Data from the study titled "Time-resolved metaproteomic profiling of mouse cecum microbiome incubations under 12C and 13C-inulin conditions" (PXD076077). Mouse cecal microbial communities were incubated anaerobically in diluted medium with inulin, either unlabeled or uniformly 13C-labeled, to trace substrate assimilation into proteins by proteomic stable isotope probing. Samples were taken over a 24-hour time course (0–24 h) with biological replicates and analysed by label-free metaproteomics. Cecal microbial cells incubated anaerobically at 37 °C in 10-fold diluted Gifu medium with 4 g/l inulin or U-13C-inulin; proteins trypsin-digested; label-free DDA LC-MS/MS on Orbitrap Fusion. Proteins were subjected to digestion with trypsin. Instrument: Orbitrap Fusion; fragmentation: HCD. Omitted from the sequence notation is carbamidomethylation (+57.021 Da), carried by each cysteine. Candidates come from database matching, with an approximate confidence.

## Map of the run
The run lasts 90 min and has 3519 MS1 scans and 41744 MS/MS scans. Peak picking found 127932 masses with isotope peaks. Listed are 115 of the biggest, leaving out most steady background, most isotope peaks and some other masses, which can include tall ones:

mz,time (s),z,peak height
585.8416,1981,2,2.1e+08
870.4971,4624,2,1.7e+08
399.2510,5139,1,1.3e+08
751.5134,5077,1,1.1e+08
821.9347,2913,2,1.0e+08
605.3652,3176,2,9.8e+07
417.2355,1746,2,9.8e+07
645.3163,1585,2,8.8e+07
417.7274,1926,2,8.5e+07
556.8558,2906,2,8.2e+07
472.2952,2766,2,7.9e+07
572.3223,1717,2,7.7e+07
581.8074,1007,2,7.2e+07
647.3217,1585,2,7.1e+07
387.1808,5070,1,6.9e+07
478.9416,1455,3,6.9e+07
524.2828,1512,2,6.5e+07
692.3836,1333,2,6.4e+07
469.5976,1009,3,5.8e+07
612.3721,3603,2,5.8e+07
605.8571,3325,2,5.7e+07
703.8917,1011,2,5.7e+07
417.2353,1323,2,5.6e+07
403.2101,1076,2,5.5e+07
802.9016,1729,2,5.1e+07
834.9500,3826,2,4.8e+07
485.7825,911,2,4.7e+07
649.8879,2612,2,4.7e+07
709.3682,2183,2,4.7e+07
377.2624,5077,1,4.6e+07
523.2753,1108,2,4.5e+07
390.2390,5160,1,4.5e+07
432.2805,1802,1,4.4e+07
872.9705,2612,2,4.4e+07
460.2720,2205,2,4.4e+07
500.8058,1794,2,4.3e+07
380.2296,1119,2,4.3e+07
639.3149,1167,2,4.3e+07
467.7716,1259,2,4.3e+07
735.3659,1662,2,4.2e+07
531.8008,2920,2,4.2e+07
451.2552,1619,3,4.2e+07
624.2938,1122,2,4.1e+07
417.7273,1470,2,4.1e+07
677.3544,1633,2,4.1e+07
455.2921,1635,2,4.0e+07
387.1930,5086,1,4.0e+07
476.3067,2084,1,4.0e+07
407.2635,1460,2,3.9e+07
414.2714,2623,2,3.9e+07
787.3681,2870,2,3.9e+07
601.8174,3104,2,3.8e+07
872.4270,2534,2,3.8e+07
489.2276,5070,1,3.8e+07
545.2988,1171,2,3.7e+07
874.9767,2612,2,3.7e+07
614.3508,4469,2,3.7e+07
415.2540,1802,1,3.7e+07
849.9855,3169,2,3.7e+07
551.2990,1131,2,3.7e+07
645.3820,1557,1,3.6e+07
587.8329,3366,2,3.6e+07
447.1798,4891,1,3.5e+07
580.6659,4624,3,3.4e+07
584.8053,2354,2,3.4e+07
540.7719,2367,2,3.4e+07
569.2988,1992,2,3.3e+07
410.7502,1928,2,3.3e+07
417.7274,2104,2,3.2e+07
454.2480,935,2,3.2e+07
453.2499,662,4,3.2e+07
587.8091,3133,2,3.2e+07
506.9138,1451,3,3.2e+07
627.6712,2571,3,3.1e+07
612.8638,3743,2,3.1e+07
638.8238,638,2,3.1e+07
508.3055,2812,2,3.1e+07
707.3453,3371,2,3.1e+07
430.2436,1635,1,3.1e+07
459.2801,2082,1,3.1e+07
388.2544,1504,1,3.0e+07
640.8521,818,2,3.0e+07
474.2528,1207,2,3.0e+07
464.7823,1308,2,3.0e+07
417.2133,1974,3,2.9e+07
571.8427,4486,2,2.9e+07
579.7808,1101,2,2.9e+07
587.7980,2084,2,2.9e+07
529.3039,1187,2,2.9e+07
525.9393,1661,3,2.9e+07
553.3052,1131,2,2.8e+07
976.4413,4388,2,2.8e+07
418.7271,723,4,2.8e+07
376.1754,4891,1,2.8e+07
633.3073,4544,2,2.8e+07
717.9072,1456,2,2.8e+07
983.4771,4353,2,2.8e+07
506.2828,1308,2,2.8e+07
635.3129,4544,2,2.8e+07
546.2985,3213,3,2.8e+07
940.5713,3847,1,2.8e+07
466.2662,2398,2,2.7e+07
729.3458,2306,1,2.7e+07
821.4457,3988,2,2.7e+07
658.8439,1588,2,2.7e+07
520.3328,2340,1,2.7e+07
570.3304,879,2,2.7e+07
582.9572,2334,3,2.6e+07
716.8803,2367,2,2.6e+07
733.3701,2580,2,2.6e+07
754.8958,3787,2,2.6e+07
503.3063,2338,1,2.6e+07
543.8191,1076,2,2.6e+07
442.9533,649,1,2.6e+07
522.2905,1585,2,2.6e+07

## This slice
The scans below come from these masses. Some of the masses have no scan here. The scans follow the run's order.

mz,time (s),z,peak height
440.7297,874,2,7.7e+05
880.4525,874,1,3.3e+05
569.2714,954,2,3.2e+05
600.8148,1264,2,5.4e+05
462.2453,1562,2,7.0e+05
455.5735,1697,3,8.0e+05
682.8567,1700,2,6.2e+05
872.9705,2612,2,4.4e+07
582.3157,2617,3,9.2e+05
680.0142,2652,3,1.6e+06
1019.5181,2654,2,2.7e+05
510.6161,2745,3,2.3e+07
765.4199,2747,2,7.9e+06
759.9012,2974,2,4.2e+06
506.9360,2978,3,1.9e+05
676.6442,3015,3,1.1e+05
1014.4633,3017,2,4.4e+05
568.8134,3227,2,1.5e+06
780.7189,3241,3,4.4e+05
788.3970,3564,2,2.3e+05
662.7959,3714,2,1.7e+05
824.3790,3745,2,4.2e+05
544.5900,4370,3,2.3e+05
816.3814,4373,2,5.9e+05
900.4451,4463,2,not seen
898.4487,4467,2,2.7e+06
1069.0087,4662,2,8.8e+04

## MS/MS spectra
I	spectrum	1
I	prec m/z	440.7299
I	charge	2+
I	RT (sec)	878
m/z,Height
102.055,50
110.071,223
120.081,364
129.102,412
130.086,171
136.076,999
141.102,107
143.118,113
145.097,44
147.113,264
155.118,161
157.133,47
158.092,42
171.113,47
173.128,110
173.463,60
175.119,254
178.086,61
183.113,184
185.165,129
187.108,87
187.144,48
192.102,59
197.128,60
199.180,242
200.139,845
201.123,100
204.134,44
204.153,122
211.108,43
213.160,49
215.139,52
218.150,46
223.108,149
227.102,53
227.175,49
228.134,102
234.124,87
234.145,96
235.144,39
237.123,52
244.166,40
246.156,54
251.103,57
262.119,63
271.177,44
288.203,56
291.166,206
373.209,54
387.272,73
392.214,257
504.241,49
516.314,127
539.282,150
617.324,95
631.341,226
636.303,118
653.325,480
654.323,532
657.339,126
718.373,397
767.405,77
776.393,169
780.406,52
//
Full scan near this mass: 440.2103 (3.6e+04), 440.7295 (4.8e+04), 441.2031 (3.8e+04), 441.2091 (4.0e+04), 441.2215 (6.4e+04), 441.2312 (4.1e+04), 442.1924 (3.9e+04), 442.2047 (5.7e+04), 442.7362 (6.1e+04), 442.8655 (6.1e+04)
What each peak is:
147.113	y(1) +K
234.145	y(2) +S
291.166	y(3) +G
392.214	y(4) +T
539.282	y(5) +F
653.325	y(6) +N
228.134	b(2) +NI
129.102	y(1)-H2O
130.086	y(1)-NH3
636.303	y(6)-NH3
211.108	b(2)-NH3
200.139	a(2)
120.081	immonium F
Sequence: NINFTGSK
ID confidence: 0.99

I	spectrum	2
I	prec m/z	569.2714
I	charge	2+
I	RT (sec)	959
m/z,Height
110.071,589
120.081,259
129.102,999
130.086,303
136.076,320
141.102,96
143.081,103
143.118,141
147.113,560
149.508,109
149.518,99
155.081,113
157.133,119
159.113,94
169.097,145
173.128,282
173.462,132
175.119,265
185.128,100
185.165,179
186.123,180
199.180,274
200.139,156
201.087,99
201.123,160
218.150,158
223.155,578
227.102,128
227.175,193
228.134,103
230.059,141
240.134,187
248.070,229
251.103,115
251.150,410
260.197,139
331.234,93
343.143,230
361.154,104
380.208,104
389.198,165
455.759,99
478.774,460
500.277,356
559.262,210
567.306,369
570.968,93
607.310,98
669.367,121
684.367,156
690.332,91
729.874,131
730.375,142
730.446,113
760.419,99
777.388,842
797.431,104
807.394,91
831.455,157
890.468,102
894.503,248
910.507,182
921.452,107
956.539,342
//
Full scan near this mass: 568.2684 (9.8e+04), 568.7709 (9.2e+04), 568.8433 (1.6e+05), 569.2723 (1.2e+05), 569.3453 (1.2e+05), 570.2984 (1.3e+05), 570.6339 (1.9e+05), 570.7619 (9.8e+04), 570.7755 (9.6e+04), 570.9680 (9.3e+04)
What each peak is:
175.119	y(1) +R
777.388	y(6)
389.198	y(6)²⁺
890.468	y(7) +L
248.070	b(2) +CS
361.154	b(3) +L
230.059	b(2)-H2O
343.143	b(3)-H2O
120.081	immonium F
Sequence: CSLPFDKDR
ID confidence: 0.80

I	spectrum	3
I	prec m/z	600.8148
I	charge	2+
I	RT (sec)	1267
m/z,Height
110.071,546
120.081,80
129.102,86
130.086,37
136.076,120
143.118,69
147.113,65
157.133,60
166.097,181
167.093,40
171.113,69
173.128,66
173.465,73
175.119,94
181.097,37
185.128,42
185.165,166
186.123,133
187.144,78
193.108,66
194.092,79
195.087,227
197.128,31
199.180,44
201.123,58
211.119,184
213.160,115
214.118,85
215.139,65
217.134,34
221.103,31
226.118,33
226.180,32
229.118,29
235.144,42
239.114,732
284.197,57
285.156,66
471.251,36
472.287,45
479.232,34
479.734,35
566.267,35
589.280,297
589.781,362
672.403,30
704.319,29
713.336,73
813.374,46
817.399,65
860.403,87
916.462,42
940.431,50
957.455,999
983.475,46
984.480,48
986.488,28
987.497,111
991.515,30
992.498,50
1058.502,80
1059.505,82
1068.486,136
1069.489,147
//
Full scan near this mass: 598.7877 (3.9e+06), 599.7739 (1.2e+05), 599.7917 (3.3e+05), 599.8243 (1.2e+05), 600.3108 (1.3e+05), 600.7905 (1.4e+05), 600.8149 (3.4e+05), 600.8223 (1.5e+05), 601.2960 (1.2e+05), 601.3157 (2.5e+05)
What each peak is:
147.113	y(1) +K
704.319	y(7)
817.399	y(8) +L
916.462	y(9) +V
987.497	y(10) +A
214.118	b(2) +NV
285.156	b(3) +A
129.102	y(1)-H2O
130.086	y(1)-NH3
186.123	a(2)
Sequence: NVAVLDADAANK
ID confidence: 0.90

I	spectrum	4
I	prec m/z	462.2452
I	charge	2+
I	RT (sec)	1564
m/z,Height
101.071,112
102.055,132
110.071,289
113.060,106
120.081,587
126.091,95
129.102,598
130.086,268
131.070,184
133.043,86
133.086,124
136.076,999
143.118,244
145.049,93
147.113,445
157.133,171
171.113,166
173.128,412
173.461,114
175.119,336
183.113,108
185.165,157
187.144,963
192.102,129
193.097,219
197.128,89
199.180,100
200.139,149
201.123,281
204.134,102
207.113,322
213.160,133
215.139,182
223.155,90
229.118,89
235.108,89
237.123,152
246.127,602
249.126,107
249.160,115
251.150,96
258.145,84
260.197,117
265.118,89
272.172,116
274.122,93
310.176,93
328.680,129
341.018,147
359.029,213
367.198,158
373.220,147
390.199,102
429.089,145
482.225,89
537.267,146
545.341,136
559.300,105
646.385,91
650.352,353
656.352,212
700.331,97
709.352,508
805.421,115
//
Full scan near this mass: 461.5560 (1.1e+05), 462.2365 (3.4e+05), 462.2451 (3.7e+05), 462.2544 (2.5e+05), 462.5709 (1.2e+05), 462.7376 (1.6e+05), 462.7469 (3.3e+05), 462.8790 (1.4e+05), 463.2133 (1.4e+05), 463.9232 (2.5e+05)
What each peak is:
147.113	y(1) +K
310.176	y(2) +Y
367.198	y(3) +G
482.225	y(4) +D
709.352	y(6) +NL
215.139	b(2) +TL
129.102	y(1)-H2O
130.086	y(1)-NH3
197.128	b(2)-H2O
187.144	a(2)
136.076	immonium Y
Sequence: TLNLDGYK
ID confidence: 0.99

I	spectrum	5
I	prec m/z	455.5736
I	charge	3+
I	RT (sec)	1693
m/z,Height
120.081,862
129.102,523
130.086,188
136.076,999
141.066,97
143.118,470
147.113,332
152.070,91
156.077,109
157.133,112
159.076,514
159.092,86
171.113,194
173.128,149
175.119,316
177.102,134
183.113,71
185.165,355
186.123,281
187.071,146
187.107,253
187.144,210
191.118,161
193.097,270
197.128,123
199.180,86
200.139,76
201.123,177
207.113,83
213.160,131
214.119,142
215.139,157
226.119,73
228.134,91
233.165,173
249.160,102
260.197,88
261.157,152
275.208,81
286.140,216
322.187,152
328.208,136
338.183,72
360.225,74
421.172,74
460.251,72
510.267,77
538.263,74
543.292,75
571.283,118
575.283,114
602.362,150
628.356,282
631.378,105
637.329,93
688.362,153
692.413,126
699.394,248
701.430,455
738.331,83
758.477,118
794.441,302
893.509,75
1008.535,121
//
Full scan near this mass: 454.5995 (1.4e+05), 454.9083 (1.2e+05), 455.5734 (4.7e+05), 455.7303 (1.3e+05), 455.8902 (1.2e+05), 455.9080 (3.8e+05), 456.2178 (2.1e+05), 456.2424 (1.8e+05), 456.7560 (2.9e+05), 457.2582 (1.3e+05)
What each peak is:
147.113	y(1) +K
275.208	y(2) +K
631.378	y(5) +EQV
794.441	y(6) +Y
893.509	y(7) +V
1008.535	y(8) +D
187.071	b(2) +DA
129.102	y(1)-H2O
130.086	y(1)-NH3
159.076	a(2)
286.140	int GLD
421.172	int YEQ
136.076	immonium Y
Sequence: DAGLDVYEQVKK
ID confidence: 0.99

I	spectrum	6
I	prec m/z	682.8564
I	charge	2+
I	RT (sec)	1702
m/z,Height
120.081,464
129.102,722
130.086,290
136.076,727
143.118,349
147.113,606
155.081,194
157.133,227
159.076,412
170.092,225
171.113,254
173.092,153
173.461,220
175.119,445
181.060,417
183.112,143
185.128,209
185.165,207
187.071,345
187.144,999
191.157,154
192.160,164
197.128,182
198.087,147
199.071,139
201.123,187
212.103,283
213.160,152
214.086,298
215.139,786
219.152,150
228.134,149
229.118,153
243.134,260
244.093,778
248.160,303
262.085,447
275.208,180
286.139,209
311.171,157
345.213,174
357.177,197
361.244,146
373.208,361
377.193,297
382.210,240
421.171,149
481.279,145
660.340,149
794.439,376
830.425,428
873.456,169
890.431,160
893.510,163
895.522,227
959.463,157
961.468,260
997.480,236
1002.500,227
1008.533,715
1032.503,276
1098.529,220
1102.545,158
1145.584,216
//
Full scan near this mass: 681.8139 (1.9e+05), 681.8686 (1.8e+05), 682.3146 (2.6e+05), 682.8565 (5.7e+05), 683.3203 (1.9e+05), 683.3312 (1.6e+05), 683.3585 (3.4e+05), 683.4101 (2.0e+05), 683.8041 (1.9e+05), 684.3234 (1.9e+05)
The same neutral mass as scan 5, in a different charge state and at about the same time. Recurring here: that scan's b(2), y(1), y(2), y(6), y(7) and y(8).
What each peak is:
147.113	y(1) +K
275.208	y(2) +K
794.439	y(6)
893.510	y(7) +V
1008.533	y(8) +D
187.071	b(2) +DA
244.093	b(3) +G
357.177	b(4) +L
129.102	y(1)-H2O
130.086	y(1)-NH3
159.076	a(2)
286.139	int GLD
421.171	int YEQ
136.076	immonium Y
Sequence: DAGLDVYEQVKK
ID confidence: 0.99

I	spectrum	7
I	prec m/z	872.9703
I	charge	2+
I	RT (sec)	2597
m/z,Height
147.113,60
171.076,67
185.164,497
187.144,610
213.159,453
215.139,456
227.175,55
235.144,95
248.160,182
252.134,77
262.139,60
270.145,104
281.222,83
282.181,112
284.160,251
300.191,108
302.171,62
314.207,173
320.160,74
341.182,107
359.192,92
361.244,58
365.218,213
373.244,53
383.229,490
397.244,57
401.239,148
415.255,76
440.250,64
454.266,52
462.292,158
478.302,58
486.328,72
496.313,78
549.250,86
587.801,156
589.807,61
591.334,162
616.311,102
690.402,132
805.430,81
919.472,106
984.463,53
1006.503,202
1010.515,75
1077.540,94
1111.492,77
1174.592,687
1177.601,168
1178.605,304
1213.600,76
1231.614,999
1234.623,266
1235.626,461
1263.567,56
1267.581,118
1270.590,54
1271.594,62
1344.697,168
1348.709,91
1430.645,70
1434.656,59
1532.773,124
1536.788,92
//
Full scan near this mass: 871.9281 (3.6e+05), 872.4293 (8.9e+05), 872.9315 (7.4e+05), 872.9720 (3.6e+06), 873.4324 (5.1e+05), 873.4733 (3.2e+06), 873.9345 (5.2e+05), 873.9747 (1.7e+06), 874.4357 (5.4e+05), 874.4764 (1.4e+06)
What each peak is:
147.113	y(1) +K
248.160	y(2) +T
361.244	y(3) +I
462.292	y(4) +T
591.334	y(5) +E
690.402	y(6) +V
805.430	y(7) +D
919.472	y(8) +N
1006.503	y(9) +S
1077.540	y(10) +A
1174.592	y(11) +P
587.801	y(11)²⁺
1231.614	y(12) +G
616.311	y(12)²⁺
1344.697	y(13) +L
1532.773	y(15) +ST
213.159	b(2) +IV
300.191	b(3) +S
401.239	b(4) +T
1213.600	y(12)-H2O
282.181	b(3)-H2O
383.229	b(4)-H2O
496.313	b(5)-H2O
185.164	a(2)
373.244	a(4)
187.144	int TL-CO
215.139	int TL
284.160	int STL-H2O
302.171	int STL
359.192	int STLG
Sequence: IVSTLGPASNDVETITK
ID confidence: 0.99

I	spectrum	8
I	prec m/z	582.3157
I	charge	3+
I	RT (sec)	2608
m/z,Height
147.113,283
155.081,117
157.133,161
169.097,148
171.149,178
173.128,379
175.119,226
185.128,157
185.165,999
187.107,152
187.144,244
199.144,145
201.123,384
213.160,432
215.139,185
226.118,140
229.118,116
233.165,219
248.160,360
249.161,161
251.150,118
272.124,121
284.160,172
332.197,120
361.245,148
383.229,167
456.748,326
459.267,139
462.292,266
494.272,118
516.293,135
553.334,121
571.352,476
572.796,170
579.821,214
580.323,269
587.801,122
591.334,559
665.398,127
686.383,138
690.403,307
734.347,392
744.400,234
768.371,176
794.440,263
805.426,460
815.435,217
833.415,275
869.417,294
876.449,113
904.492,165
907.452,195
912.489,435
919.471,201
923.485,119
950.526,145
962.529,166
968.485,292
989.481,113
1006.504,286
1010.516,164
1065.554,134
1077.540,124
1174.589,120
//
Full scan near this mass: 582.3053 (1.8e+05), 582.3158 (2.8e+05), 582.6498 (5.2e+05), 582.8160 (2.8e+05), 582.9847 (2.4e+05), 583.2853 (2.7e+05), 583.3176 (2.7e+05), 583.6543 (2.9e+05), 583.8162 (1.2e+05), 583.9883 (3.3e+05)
Same neutral mass as scan 7, at another charge and at about the same time. Recurring here: that scan's y(5), y(6), y(7), y(8), y(9), y(10), y(11) and y(11)²⁺.
What each peak is:
147.113	y(1) +K
248.160	y(2) +T
361.245	y(3) +I
462.292	y(4) +T
591.334	y(5) +E
690.403	y(6) +V
805.426	y(7) +D
919.471	y(8) +N
1006.504	y(9) +S
1077.540	y(10) +A
1174.589	y(11) +P
587.801	y(11)²⁺
213.160	b(2) +IV
989.481	y(9)-NH3
383.229	b(4)-H2O
553.334	b(6)-H2O
923.485	b(10)-NH3
185.165	a(2)
226.118	int GPA
Sequence: IVSTLGPASNDVETITK
ID confidence: 0.99

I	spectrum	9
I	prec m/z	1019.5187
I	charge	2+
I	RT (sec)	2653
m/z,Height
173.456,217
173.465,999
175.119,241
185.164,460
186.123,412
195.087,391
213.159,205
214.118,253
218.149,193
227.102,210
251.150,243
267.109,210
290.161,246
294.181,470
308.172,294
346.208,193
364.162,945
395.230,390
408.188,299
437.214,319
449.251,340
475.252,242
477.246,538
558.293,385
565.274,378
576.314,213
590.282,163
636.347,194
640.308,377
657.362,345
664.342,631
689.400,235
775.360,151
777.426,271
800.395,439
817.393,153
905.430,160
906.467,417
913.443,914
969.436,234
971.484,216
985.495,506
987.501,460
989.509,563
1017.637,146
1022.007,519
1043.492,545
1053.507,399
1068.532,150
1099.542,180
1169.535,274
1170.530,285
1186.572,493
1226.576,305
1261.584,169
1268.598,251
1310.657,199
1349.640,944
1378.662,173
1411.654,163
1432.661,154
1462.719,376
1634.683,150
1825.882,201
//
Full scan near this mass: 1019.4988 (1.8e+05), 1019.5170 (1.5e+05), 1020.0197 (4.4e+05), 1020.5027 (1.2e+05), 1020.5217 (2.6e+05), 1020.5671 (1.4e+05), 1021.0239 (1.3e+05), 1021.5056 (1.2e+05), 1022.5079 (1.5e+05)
What each peak is:
294.181	y(2) +FK
395.230	y(3) +T
558.293	y(4) +Y
657.362	y(5) +V
971.484	y(8) +QAD
1099.542	y(9) +Q
1186.572	y(10) +S
1349.640	y(11) +Y
1462.719	y(12) +I
800.395	y(13)²⁺ +H
1825.882	y(15) +PE
913.443	y(15)²⁺
213.159	b(2) +IV
576.314	b(5) +PEH
689.400	b(6) +I
477.246	y(8)-H2O²⁺
185.164	a(2)
364.162	int PEH
640.308	int PEHIY
Sequence: IVPEHIYSQQADVYTFK
ID confidence: 0.99
Another precursor seems to contribute: HGLEQVIEM(ox)PLNADEQAK (2+, m/z 1019.50): b(2) 195.087, y(2) 218.149, b(3) 308.172, y(3) 346.208, b(4) 437.214, y(4) 475.252, b(5) 565.274, y(5) 590.282, b(6) 664.342, y(7) 775.360, b(7) 777.426, b(8) 906.467, y(9) 985.495, b(9) 1053.507

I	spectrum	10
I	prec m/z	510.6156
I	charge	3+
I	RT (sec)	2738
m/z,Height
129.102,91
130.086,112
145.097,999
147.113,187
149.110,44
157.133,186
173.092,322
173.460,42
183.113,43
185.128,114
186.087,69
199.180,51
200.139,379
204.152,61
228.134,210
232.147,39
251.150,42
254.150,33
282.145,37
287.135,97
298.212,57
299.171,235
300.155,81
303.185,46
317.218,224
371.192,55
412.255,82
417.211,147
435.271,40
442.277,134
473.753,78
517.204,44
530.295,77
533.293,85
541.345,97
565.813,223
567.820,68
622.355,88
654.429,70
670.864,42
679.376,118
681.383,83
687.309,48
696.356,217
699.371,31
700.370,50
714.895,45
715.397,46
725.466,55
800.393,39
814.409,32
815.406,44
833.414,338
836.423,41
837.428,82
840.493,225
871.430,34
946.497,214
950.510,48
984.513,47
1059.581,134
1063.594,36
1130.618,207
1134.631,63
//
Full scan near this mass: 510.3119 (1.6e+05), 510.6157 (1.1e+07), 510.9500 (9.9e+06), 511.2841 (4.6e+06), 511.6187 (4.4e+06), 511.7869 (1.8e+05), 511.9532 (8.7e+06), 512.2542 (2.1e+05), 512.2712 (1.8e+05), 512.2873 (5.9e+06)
What each peak is:
147.113	y(1) +K
317.218	y(3) +GI
533.293	y(5) +TD
696.356	y(6) +Y
833.414	y(7) +H
417.211	y(7)²⁺
946.497	y(8) +L
473.753	y(8)²⁺
1059.581	y(9) +L
530.295	y(9)²⁺
1130.618	y(10) +A
565.813	y(10)²⁺
622.355	y(11)²⁺ +I
679.376	y(12)²⁺ +N
714.895	y(13)²⁺ +A
173.092	b(2) +TA
287.135	b(3) +N
129.102	y(1)-H2O
130.086	y(1)-NH3
815.406	y(7)-H2O
670.864	y(12)-NH3²⁺
145.097	a(2)
157.133	int IA-CO
185.128	int IA
186.087	int AN
200.139	int NI-CO
228.134	int NI
251.150	int LH
298.212	int IAL
299.171	int ANI
412.255	int NIAL
435.271	int ALLH
517.204	int HYTD
715.397	y(13)²⁺+i
Sequence: TANIALLHYTDGIK
ID confidence: 0.99

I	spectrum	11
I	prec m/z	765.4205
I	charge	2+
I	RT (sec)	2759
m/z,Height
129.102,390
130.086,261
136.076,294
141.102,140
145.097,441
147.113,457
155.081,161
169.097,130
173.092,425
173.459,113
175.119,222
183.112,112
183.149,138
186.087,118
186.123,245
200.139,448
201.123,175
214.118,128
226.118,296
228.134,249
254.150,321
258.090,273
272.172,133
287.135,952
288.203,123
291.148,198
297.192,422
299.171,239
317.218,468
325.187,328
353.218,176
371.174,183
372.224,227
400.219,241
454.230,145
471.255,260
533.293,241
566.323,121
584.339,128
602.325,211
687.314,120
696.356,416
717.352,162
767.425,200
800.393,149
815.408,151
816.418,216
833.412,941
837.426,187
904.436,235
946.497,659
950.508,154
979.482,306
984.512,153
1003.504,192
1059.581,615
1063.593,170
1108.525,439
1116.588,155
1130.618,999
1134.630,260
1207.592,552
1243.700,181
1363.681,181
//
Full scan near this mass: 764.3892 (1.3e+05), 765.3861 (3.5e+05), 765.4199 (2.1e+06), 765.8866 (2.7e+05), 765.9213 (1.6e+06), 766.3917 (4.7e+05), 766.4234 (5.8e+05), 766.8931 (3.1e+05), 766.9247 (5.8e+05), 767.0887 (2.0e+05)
Same neutral mass as scan 10, at another charge and at about the same time. Recurring here: scan 10's y(1), y(3), y(5), y(6), y(7), y(8), y(9) and y(10).
What each peak is:
147.113	y(1) +K
317.218	y(3) +GI
533.293	y(5) +TD
696.356	y(6) +Y
833.412	y(7) +H
946.497	y(8) +L
1059.581	y(9) +L
1130.618	y(10) +A
1243.700	y(11) +I
173.092	b(2) +TA
287.135	b(3) +N
400.219	b(4) +I
471.255	b(5) +A
584.339	b(6) +L
129.102	y(1)-H2O
130.086	y(1)-NH3
815.408	y(7)-H2O
155.081	b(2)-H2O
454.230	b(5)-NH3
566.323	b(6)-H2O
145.097	a(2)
372.224	a(4)
186.087	int AN
200.139	int NI-CO
228.134	int NI
299.171	int ANI
136.076	immonium Y
Sequence: TANIALLHYTDGIK
ID confidence: 0.99
Another precursor seems to contribute: APGVVEYVDANEIR (2+, m/z 766.39): b(2) 169.097, y(1) 175.119, b(3) 226.118, y(2) 288.203, b(4) 325.187, y(5) 602.325, y(6) 717.352, y(7) 816.418, y(8) 979.482, y(9) 1108.525, y(10) 1207.592, y(12) 1363.681

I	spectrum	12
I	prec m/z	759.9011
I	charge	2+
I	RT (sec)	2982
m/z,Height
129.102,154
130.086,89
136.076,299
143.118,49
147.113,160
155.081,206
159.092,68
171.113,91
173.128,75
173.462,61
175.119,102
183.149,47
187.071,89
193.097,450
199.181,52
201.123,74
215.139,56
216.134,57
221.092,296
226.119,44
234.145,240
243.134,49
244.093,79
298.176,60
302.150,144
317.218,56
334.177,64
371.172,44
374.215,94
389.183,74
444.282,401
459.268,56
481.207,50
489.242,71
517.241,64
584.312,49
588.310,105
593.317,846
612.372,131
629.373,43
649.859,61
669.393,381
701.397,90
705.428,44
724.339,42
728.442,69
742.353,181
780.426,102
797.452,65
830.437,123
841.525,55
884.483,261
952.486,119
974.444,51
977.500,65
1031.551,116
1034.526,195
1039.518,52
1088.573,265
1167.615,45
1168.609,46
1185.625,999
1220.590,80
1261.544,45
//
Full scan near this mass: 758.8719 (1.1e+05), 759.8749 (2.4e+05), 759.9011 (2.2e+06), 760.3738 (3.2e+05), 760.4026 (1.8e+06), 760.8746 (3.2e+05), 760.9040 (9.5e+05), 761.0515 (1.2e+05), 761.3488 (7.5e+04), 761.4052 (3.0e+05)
What each peak is:
147.113	y(1) +K
234.145	y(2) +S
444.282	y(4) +PL
612.372	y(6) +PA
669.393	y(7) +G
797.452	y(8) +Q
884.483	y(9) +S
1031.551	y(10) +F
1088.573	y(11) +G
1185.625	y(12) +P
593.317	y(12)²⁺
649.859	y(13)²⁺ +I
221.092	b(2) +GY
334.177	b(3) +I
129.102	y(1)-H2O
130.086	y(1)-NH3
216.134	y(2)-H2O
780.426	y(8)-NH3
1167.615	y(12)-H2O
1168.609	y(12)-NH3
584.312	y(12)-H2O²⁺
193.097	a(2)
155.081	int PG
173.128	int LS-CO
201.123	int LS
226.119	int GPA
298.176	int PLS
302.150	int PGF
389.183	int PGFS
517.241	int PGFSQ
136.076	immonium Y
Sequence: GYIPGFSQGPAPLSK
ID confidence: 0.99

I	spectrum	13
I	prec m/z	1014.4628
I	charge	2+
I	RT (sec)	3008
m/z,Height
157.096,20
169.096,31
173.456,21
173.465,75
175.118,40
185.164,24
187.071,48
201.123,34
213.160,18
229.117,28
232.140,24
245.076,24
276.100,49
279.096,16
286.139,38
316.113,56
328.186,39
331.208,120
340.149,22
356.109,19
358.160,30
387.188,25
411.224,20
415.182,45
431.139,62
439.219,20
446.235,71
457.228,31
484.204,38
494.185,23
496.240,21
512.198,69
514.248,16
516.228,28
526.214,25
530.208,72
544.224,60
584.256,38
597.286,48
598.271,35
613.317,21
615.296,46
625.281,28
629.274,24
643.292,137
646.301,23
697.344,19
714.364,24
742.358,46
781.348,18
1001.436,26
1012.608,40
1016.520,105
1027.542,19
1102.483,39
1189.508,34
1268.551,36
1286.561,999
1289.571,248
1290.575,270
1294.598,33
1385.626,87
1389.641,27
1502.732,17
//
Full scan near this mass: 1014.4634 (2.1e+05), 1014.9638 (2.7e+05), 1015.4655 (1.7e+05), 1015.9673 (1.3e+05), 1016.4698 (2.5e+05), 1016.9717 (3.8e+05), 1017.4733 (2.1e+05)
What each peak is:
175.118	y(1) +R
232.140	y(2) +G
331.208	y(3) +V
446.235	y(4) +D
781.348	y(7) +GYD
1001.436	y(9) +GY
1102.483	y(10) +T
1189.508	y(11) +S
1286.561	y(12) +P
1385.626	y(13) +V
157.096	b(2) +VG
286.139	b(3) +E
415.182	b(4) +E
530.208	b(5) +D
643.292	b(6) +L
742.358	b(7) +V
1268.551	y(12)-H2O
512.198	b(5)-H2O
625.281	b(6)-H2O
387.188	a(4)
615.296	a(6)
714.364	a(7)
185.164	int LV-CO
187.071	int GE
201.123	int DL-CO
213.160	int LV
229.117	int DL
245.076	int ED
279.096	int YD
316.113	int GEE
328.186	int DLV
340.149	int EDL-H2O
358.160	int EDL
431.139	int GEED
457.228	int EDLV
Sequence: VGEEDLVPSTGYGYDDVGR
ID confidence: 0.99

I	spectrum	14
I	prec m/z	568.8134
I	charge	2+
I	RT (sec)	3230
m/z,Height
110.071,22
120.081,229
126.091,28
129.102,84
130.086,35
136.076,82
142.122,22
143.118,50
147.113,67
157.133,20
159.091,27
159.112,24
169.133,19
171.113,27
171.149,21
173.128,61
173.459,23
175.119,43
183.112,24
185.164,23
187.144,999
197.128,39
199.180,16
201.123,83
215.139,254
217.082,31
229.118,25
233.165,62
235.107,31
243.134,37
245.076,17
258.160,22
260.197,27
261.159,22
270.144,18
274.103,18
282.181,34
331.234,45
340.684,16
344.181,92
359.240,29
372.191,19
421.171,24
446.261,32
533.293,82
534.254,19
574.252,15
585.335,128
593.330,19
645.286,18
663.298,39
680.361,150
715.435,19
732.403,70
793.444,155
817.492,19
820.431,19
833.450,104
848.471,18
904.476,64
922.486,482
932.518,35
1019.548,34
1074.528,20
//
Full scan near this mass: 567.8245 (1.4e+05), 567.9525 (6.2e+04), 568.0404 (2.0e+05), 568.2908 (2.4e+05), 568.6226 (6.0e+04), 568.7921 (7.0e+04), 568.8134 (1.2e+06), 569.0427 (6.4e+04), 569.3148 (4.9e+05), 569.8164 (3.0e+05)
What each peak is:
147.113	y(1) +K
260.197	y(2) +L
331.234	y(3) +A
446.261	y(4) +D
533.293	y(5) +S
680.361	y(6) +F
340.684	y(6)²⁺
793.444	y(7) +L
922.486	y(8) +E
215.139	b(2) +TI
344.181	b(3) +E
129.102	y(1)-H2O
130.086	y(1)-NH3
904.476	y(8)-H2O
197.128	b(2)-H2O
187.144	a(2)
233.165	int LF-CO
235.107	int FS
243.134	int IE
261.159	int LF
274.103	int SDA
421.171	int FSDA
120.081	immonium F
Sequence: TIELFSDALK
ID confidence: 0.99

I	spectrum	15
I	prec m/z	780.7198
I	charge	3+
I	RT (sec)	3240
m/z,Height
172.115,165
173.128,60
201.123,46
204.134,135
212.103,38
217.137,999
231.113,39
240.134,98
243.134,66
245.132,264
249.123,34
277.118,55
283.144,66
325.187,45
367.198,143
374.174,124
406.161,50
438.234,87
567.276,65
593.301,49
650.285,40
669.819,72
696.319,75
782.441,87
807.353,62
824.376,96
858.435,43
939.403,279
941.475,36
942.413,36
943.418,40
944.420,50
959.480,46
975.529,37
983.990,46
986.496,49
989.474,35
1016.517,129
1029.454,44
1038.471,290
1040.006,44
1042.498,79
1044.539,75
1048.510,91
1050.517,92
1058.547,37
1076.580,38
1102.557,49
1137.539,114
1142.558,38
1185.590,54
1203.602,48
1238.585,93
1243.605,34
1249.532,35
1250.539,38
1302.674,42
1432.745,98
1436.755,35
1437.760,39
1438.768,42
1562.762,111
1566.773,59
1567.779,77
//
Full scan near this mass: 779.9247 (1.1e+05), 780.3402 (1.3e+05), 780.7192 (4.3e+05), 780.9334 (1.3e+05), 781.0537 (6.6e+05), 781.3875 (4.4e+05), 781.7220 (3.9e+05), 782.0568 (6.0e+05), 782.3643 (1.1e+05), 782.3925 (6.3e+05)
What each peak is:
204.134	y(2) +GK
367.198	y(3) +Y
438.234	y(4) +A
567.276	y(5) +E
696.319	y(6) +E
824.376	y(7) +Q
939.403	y(8) +D
1038.471	y(9) +V
1137.539	y(10) +V
1238.585	y(11) +T
1562.762	y(14) +PNI
983.990	y(17)²⁺ +FEK
1048.510	y(18)²⁺ +E
245.132	b(2) +MI
374.174	b(3) +E
650.285	b(5) +FE
989.474	b(8) +KPN
1102.557	b(9) +I
1203.602	b(10) +T
1302.674	b(11) +V
807.353	y(7)-NH3
1040.006	y(18)-NH3²⁺
1185.590	b(10)-H2O
593.301	b(10)-H2O²⁺
217.137	a(2)
173.128	int TV-CO
201.123	int TV
212.103	int PN
243.134	int IE
249.123	int EF-CO
277.118	int EF
325.187	int PNI
406.161	int EFE
Sequence: MIEFEKPNITVVDQEEAYGK
ID confidence: 0.99

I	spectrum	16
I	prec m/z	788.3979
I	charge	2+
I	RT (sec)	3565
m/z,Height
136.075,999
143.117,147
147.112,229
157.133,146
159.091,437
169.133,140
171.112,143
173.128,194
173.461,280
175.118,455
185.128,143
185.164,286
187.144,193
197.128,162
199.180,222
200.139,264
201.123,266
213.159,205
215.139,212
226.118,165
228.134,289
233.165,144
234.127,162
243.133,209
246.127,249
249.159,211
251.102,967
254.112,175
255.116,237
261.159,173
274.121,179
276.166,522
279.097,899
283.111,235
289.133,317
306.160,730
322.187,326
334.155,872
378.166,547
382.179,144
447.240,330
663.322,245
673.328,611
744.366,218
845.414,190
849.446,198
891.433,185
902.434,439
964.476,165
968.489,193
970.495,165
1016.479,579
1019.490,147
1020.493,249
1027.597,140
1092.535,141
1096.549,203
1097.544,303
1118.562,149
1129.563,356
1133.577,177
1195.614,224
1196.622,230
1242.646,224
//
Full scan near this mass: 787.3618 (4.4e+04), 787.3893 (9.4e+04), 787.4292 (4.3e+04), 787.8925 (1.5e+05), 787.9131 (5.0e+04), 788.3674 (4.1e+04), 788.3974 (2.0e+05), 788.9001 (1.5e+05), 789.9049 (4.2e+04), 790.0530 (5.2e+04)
What each peak is:
175.118	y(1) +R
276.166	y(2) +T
673.328	y(6)
744.366	y(7) +A
845.414	y(8) +T
902.434	y(9) +G
1016.479	y(10) +N
1129.563	y(11) +L
1242.646	y(12) +L
334.155	b(2) +WF
447.240	b(3) +L
306.160	a(2)
226.118	int APG
159.091	immonium W
Sequence: WFLLNGTAPGQDTR
ID confidence: 0.99

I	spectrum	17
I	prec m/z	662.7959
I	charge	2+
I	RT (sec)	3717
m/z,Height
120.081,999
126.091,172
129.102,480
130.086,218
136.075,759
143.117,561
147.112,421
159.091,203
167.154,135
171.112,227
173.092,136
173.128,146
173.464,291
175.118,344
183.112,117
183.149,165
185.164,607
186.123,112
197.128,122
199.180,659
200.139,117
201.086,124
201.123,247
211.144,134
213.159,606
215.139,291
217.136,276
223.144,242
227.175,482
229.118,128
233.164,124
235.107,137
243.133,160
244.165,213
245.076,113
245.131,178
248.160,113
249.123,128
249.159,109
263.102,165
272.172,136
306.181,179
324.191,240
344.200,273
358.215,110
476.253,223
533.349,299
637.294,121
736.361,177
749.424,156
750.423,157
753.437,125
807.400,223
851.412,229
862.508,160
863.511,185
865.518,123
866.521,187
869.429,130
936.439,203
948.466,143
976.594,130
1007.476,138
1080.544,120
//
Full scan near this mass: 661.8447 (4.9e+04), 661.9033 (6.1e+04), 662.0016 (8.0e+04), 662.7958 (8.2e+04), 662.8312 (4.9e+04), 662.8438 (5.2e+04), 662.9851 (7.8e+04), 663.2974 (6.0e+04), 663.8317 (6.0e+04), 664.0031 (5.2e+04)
What each peak is:
175.118	y(1) +R
637.294	y(5)
736.361	y(6) +V
807.400	y(7) +A
936.439	y(8) +E
1007.476	y(9) +A
120.081	immonium F
Sequence: ADMAEAVEDAFR
ID confidence: 0.90

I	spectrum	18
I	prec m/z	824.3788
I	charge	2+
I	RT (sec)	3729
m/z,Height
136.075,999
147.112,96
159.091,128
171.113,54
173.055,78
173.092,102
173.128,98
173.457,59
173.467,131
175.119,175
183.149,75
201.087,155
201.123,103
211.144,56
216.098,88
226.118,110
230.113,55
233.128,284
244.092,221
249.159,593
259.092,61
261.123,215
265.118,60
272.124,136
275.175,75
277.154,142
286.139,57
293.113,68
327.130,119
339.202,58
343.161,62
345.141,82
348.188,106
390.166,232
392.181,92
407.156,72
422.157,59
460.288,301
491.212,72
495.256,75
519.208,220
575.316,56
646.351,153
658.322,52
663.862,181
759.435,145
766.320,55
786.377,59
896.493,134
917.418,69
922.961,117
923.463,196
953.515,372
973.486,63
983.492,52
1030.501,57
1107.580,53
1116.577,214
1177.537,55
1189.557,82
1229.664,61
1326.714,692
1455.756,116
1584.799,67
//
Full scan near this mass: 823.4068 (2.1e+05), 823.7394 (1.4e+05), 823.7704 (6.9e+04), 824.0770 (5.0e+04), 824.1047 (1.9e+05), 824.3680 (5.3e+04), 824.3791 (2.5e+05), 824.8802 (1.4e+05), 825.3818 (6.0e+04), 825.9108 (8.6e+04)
What each peak is:
147.112	y(1) +K
348.188	y(3) +SN
495.256	y(4) +F
658.322	y(5) +Y
786.377	y(6) +Q
917.418	y(7) +M
1030.501	y(8) +L
1177.537	y(9) +M(ox)
201.087	b(2) +AE
272.124	b(3) +A
343.161	b(4) +A
173.092	a(2)
136.075	immonium Y
Sequence: AEAAQM(ox)LMQYFSNK
ID confidence: 0.99

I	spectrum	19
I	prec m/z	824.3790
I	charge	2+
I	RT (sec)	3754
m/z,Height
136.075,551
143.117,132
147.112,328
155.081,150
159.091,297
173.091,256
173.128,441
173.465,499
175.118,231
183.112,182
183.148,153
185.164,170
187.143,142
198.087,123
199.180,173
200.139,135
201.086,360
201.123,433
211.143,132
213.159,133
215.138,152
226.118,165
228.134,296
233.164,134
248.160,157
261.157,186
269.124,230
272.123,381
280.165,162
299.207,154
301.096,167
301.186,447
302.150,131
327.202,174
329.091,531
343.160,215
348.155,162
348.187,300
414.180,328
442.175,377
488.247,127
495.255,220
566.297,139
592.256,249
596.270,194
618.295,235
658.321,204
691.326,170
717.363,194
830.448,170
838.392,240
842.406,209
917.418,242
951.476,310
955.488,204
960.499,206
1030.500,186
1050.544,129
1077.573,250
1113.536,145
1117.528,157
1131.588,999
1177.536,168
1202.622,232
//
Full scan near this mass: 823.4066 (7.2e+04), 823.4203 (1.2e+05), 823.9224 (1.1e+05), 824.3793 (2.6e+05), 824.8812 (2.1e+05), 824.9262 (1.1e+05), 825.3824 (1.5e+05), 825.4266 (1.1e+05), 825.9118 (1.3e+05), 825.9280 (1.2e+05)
Same precursor as scan 18 and at about the same time. Shared peaks include scan 18's b(4), y(1), y(3), y(4), y(5), y(7), y(8) and y(9).
What each peak is:
147.112	y(1) +K
261.157	y(2) +N
348.187	y(3) +S
495.255	y(4) +F
658.321	y(5) +Y
917.418	y(7) +MQ
1030.500	y(8) +L
1177.536	y(9) +M(ox)
201.086	b(2) +AE
272.123	b(3) +A
343.160	b(4) +A
1113.536	y(9)-CH4SO
173.091	a(2)
136.075	immonium Y
Sequence: AEAAQM(ox)LMQYFSNK
ID confidence: 0.99

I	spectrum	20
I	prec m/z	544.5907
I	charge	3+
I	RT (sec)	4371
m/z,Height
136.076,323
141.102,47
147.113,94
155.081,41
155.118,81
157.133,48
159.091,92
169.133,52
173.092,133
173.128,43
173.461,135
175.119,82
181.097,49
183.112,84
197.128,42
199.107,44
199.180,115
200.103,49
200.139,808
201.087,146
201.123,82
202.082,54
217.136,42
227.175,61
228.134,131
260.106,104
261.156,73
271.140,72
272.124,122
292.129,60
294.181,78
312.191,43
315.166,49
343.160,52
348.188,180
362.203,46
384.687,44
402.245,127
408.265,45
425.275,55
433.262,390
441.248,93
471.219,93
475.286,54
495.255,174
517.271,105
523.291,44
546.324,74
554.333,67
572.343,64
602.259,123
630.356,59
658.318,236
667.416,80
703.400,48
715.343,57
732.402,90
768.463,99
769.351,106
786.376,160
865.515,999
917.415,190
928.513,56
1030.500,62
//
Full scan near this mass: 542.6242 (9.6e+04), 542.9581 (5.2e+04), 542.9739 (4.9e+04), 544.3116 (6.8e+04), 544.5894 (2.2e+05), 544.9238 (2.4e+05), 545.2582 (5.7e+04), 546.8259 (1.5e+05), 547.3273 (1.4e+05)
Compared with scan 18, the neutral mass is about 15.99 Da lighter. Recurring here: scan 18's b(4), y(1), y(3), y(4), y(5), y(6), y(7) and y(8).
What each peak is:
147.113	y(1) +K
261.156	y(2) +N
348.188	y(3) +S
495.255	y(4) +F
658.318	y(5) +Y
786.376	y(6) +Q
917.415	y(7) +M
1030.500	y(8) +L
201.087	b(2) +AE
272.124	b(3) +A
343.160	b(4) +A
471.219	b(5) +Q
602.259	b(6) +M
715.343	b(7) +L
769.351	y(6)-NH3
384.687	y(6)-H2O²⁺
173.092	a(2)
315.166	a(4)
271.140	int AAQ
136.076	immonium Y
Sequence: AEAAQMLMQYFSNK
ID confidence: 0.99

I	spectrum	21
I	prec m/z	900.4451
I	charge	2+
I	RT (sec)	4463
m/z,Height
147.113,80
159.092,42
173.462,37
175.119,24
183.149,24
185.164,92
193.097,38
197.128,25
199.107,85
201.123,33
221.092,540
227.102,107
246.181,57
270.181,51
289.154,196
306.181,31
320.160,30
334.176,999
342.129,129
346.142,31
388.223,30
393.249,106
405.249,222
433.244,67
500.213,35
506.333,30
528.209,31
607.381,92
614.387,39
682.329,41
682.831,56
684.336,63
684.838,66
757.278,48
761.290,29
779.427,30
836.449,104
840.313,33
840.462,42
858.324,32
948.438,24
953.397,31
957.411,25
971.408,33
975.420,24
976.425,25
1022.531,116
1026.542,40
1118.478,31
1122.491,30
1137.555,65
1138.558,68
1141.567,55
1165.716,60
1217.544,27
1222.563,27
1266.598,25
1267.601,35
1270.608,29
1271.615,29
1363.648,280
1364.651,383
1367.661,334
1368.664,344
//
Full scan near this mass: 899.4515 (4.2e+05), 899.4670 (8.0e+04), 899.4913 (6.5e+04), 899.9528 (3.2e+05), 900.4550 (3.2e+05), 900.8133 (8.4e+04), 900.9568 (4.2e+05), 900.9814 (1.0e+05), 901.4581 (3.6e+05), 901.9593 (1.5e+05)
What each peak is: no assignments
Sequence: no reliable match

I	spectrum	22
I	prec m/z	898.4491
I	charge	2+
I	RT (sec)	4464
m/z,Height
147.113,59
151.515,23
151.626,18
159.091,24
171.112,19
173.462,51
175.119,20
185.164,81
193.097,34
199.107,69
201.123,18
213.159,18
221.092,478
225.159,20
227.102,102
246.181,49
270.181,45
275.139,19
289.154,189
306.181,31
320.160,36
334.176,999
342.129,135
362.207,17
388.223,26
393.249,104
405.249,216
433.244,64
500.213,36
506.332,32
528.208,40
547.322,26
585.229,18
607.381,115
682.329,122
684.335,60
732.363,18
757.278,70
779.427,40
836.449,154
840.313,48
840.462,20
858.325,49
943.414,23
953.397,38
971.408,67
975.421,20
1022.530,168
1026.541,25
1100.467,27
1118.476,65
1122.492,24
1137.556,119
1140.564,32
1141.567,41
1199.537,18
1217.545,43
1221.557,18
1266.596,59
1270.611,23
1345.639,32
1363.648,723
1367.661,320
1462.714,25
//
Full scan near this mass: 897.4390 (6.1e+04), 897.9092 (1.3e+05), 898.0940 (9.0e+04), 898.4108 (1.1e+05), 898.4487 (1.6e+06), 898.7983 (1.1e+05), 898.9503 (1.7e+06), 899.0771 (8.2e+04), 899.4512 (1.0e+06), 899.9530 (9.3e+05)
What each peak is:
147.113	y(1) +K
246.181	y(2) +V
393.249	y(3) +F
506.332	y(4) +I
607.381	y(5) +T
779.427	y(7) +GD
836.449	y(8) +G
1022.530	y(9) +W
1137.556	y(10) +D
1266.596	y(11) +E
1363.648	y(12) +P
682.329	y(12)²⁺
1462.714	y(13) +V
221.092	b(2) +YG
334.176	b(3) +L
433.244	b(4) +V
1345.639	y(12)-H2O
193.097	a(2)
306.181	a(3)
405.249	a(4)
171.112	int GL
185.164	int LV-CO
199.107	int PE-CO
213.159	int LV
227.102	int PE
270.181	int GLV
342.129	int PED
362.207	int TIF
528.208	int PEDW
585.229	int PEDWG
159.091	immonium W
Sequence: YGLVPEDWGGDTIFVK
ID confidence: 0.99

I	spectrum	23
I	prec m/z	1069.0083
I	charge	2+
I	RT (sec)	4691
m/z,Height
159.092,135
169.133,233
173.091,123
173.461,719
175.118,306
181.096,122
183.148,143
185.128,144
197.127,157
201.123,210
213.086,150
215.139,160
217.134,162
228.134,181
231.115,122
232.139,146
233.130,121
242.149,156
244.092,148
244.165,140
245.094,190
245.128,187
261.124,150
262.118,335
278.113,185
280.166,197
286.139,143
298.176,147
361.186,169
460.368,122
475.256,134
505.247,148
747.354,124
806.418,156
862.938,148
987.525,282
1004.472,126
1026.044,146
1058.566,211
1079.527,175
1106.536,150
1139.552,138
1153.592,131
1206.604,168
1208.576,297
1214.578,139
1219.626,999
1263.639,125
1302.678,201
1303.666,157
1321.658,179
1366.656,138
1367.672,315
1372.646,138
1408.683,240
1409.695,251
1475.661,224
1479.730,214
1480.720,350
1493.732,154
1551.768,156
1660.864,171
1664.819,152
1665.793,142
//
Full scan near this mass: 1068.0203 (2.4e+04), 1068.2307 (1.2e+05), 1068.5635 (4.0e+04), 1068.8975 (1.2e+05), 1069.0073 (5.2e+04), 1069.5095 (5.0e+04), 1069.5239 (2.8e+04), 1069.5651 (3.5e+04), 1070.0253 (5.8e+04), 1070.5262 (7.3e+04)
What each peak is:
175.118	y(1) +R
475.256	y(5)
806.418	y(8) +SMI
1079.527	y(11) +AAM
1208.576	y(12) +E
1321.658	y(13) +L
1408.683	y(14) +S
1479.730	y(15) +A
1664.819	y(17) +NA
245.094	b(2) +M(ox)P
1303.666	y(13)-H2O
181.096	b(2)-CH4SO
1409.695	y(14)+i
Sequence: M(ox)PDLNAASLEAAMSMIAGTAR
ID confidence: 0.99

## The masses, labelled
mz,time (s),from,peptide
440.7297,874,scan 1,NINFTGSK
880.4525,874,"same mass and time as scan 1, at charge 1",NINFTGSK
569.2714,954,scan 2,CSLPFDKDR (uncertain)
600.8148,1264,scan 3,NVAVLDADAANK
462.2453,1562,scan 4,TLNLDGYK
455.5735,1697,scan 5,DAGLDVYEQVKK
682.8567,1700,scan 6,DAGLDVYEQVKK
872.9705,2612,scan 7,IVSTLGPASNDVETITK
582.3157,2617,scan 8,IVSTLGPASNDVETITK
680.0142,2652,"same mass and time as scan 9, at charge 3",IVPEHIYSQQADVYTFK
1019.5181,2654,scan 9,IVPEHIYSQQADVYTFK
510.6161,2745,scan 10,TANIALLHYTDGIK
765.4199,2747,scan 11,TANIALLHYTDGIK
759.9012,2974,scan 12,GYIPGFSQGPAPLSK
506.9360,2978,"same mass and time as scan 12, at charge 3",GYIPGFSQGPAPLSK
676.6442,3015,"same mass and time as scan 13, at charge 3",VGEEDLVPSTGYGYDDVGR
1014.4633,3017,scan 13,VGEEDLVPSTGYGYDDVGR
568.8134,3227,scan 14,TIELFSDALK
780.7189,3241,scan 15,MIEFEKPNITVVDQEEAYGK
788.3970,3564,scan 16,WFLLNGTAPGQDTR
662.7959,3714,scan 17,ADMAEAVEDAFR
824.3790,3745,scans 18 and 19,AEAAQM(ox)LMQYFSNK
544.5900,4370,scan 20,AEAAQMLMQYFSNK
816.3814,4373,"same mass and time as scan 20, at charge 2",AEAAQMLMQYFSNK
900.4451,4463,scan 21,unknown
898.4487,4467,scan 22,YGLVPEDWGGDTIFVK
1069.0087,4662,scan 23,M(ox)PDLNAASLEAAMSMIAGTAR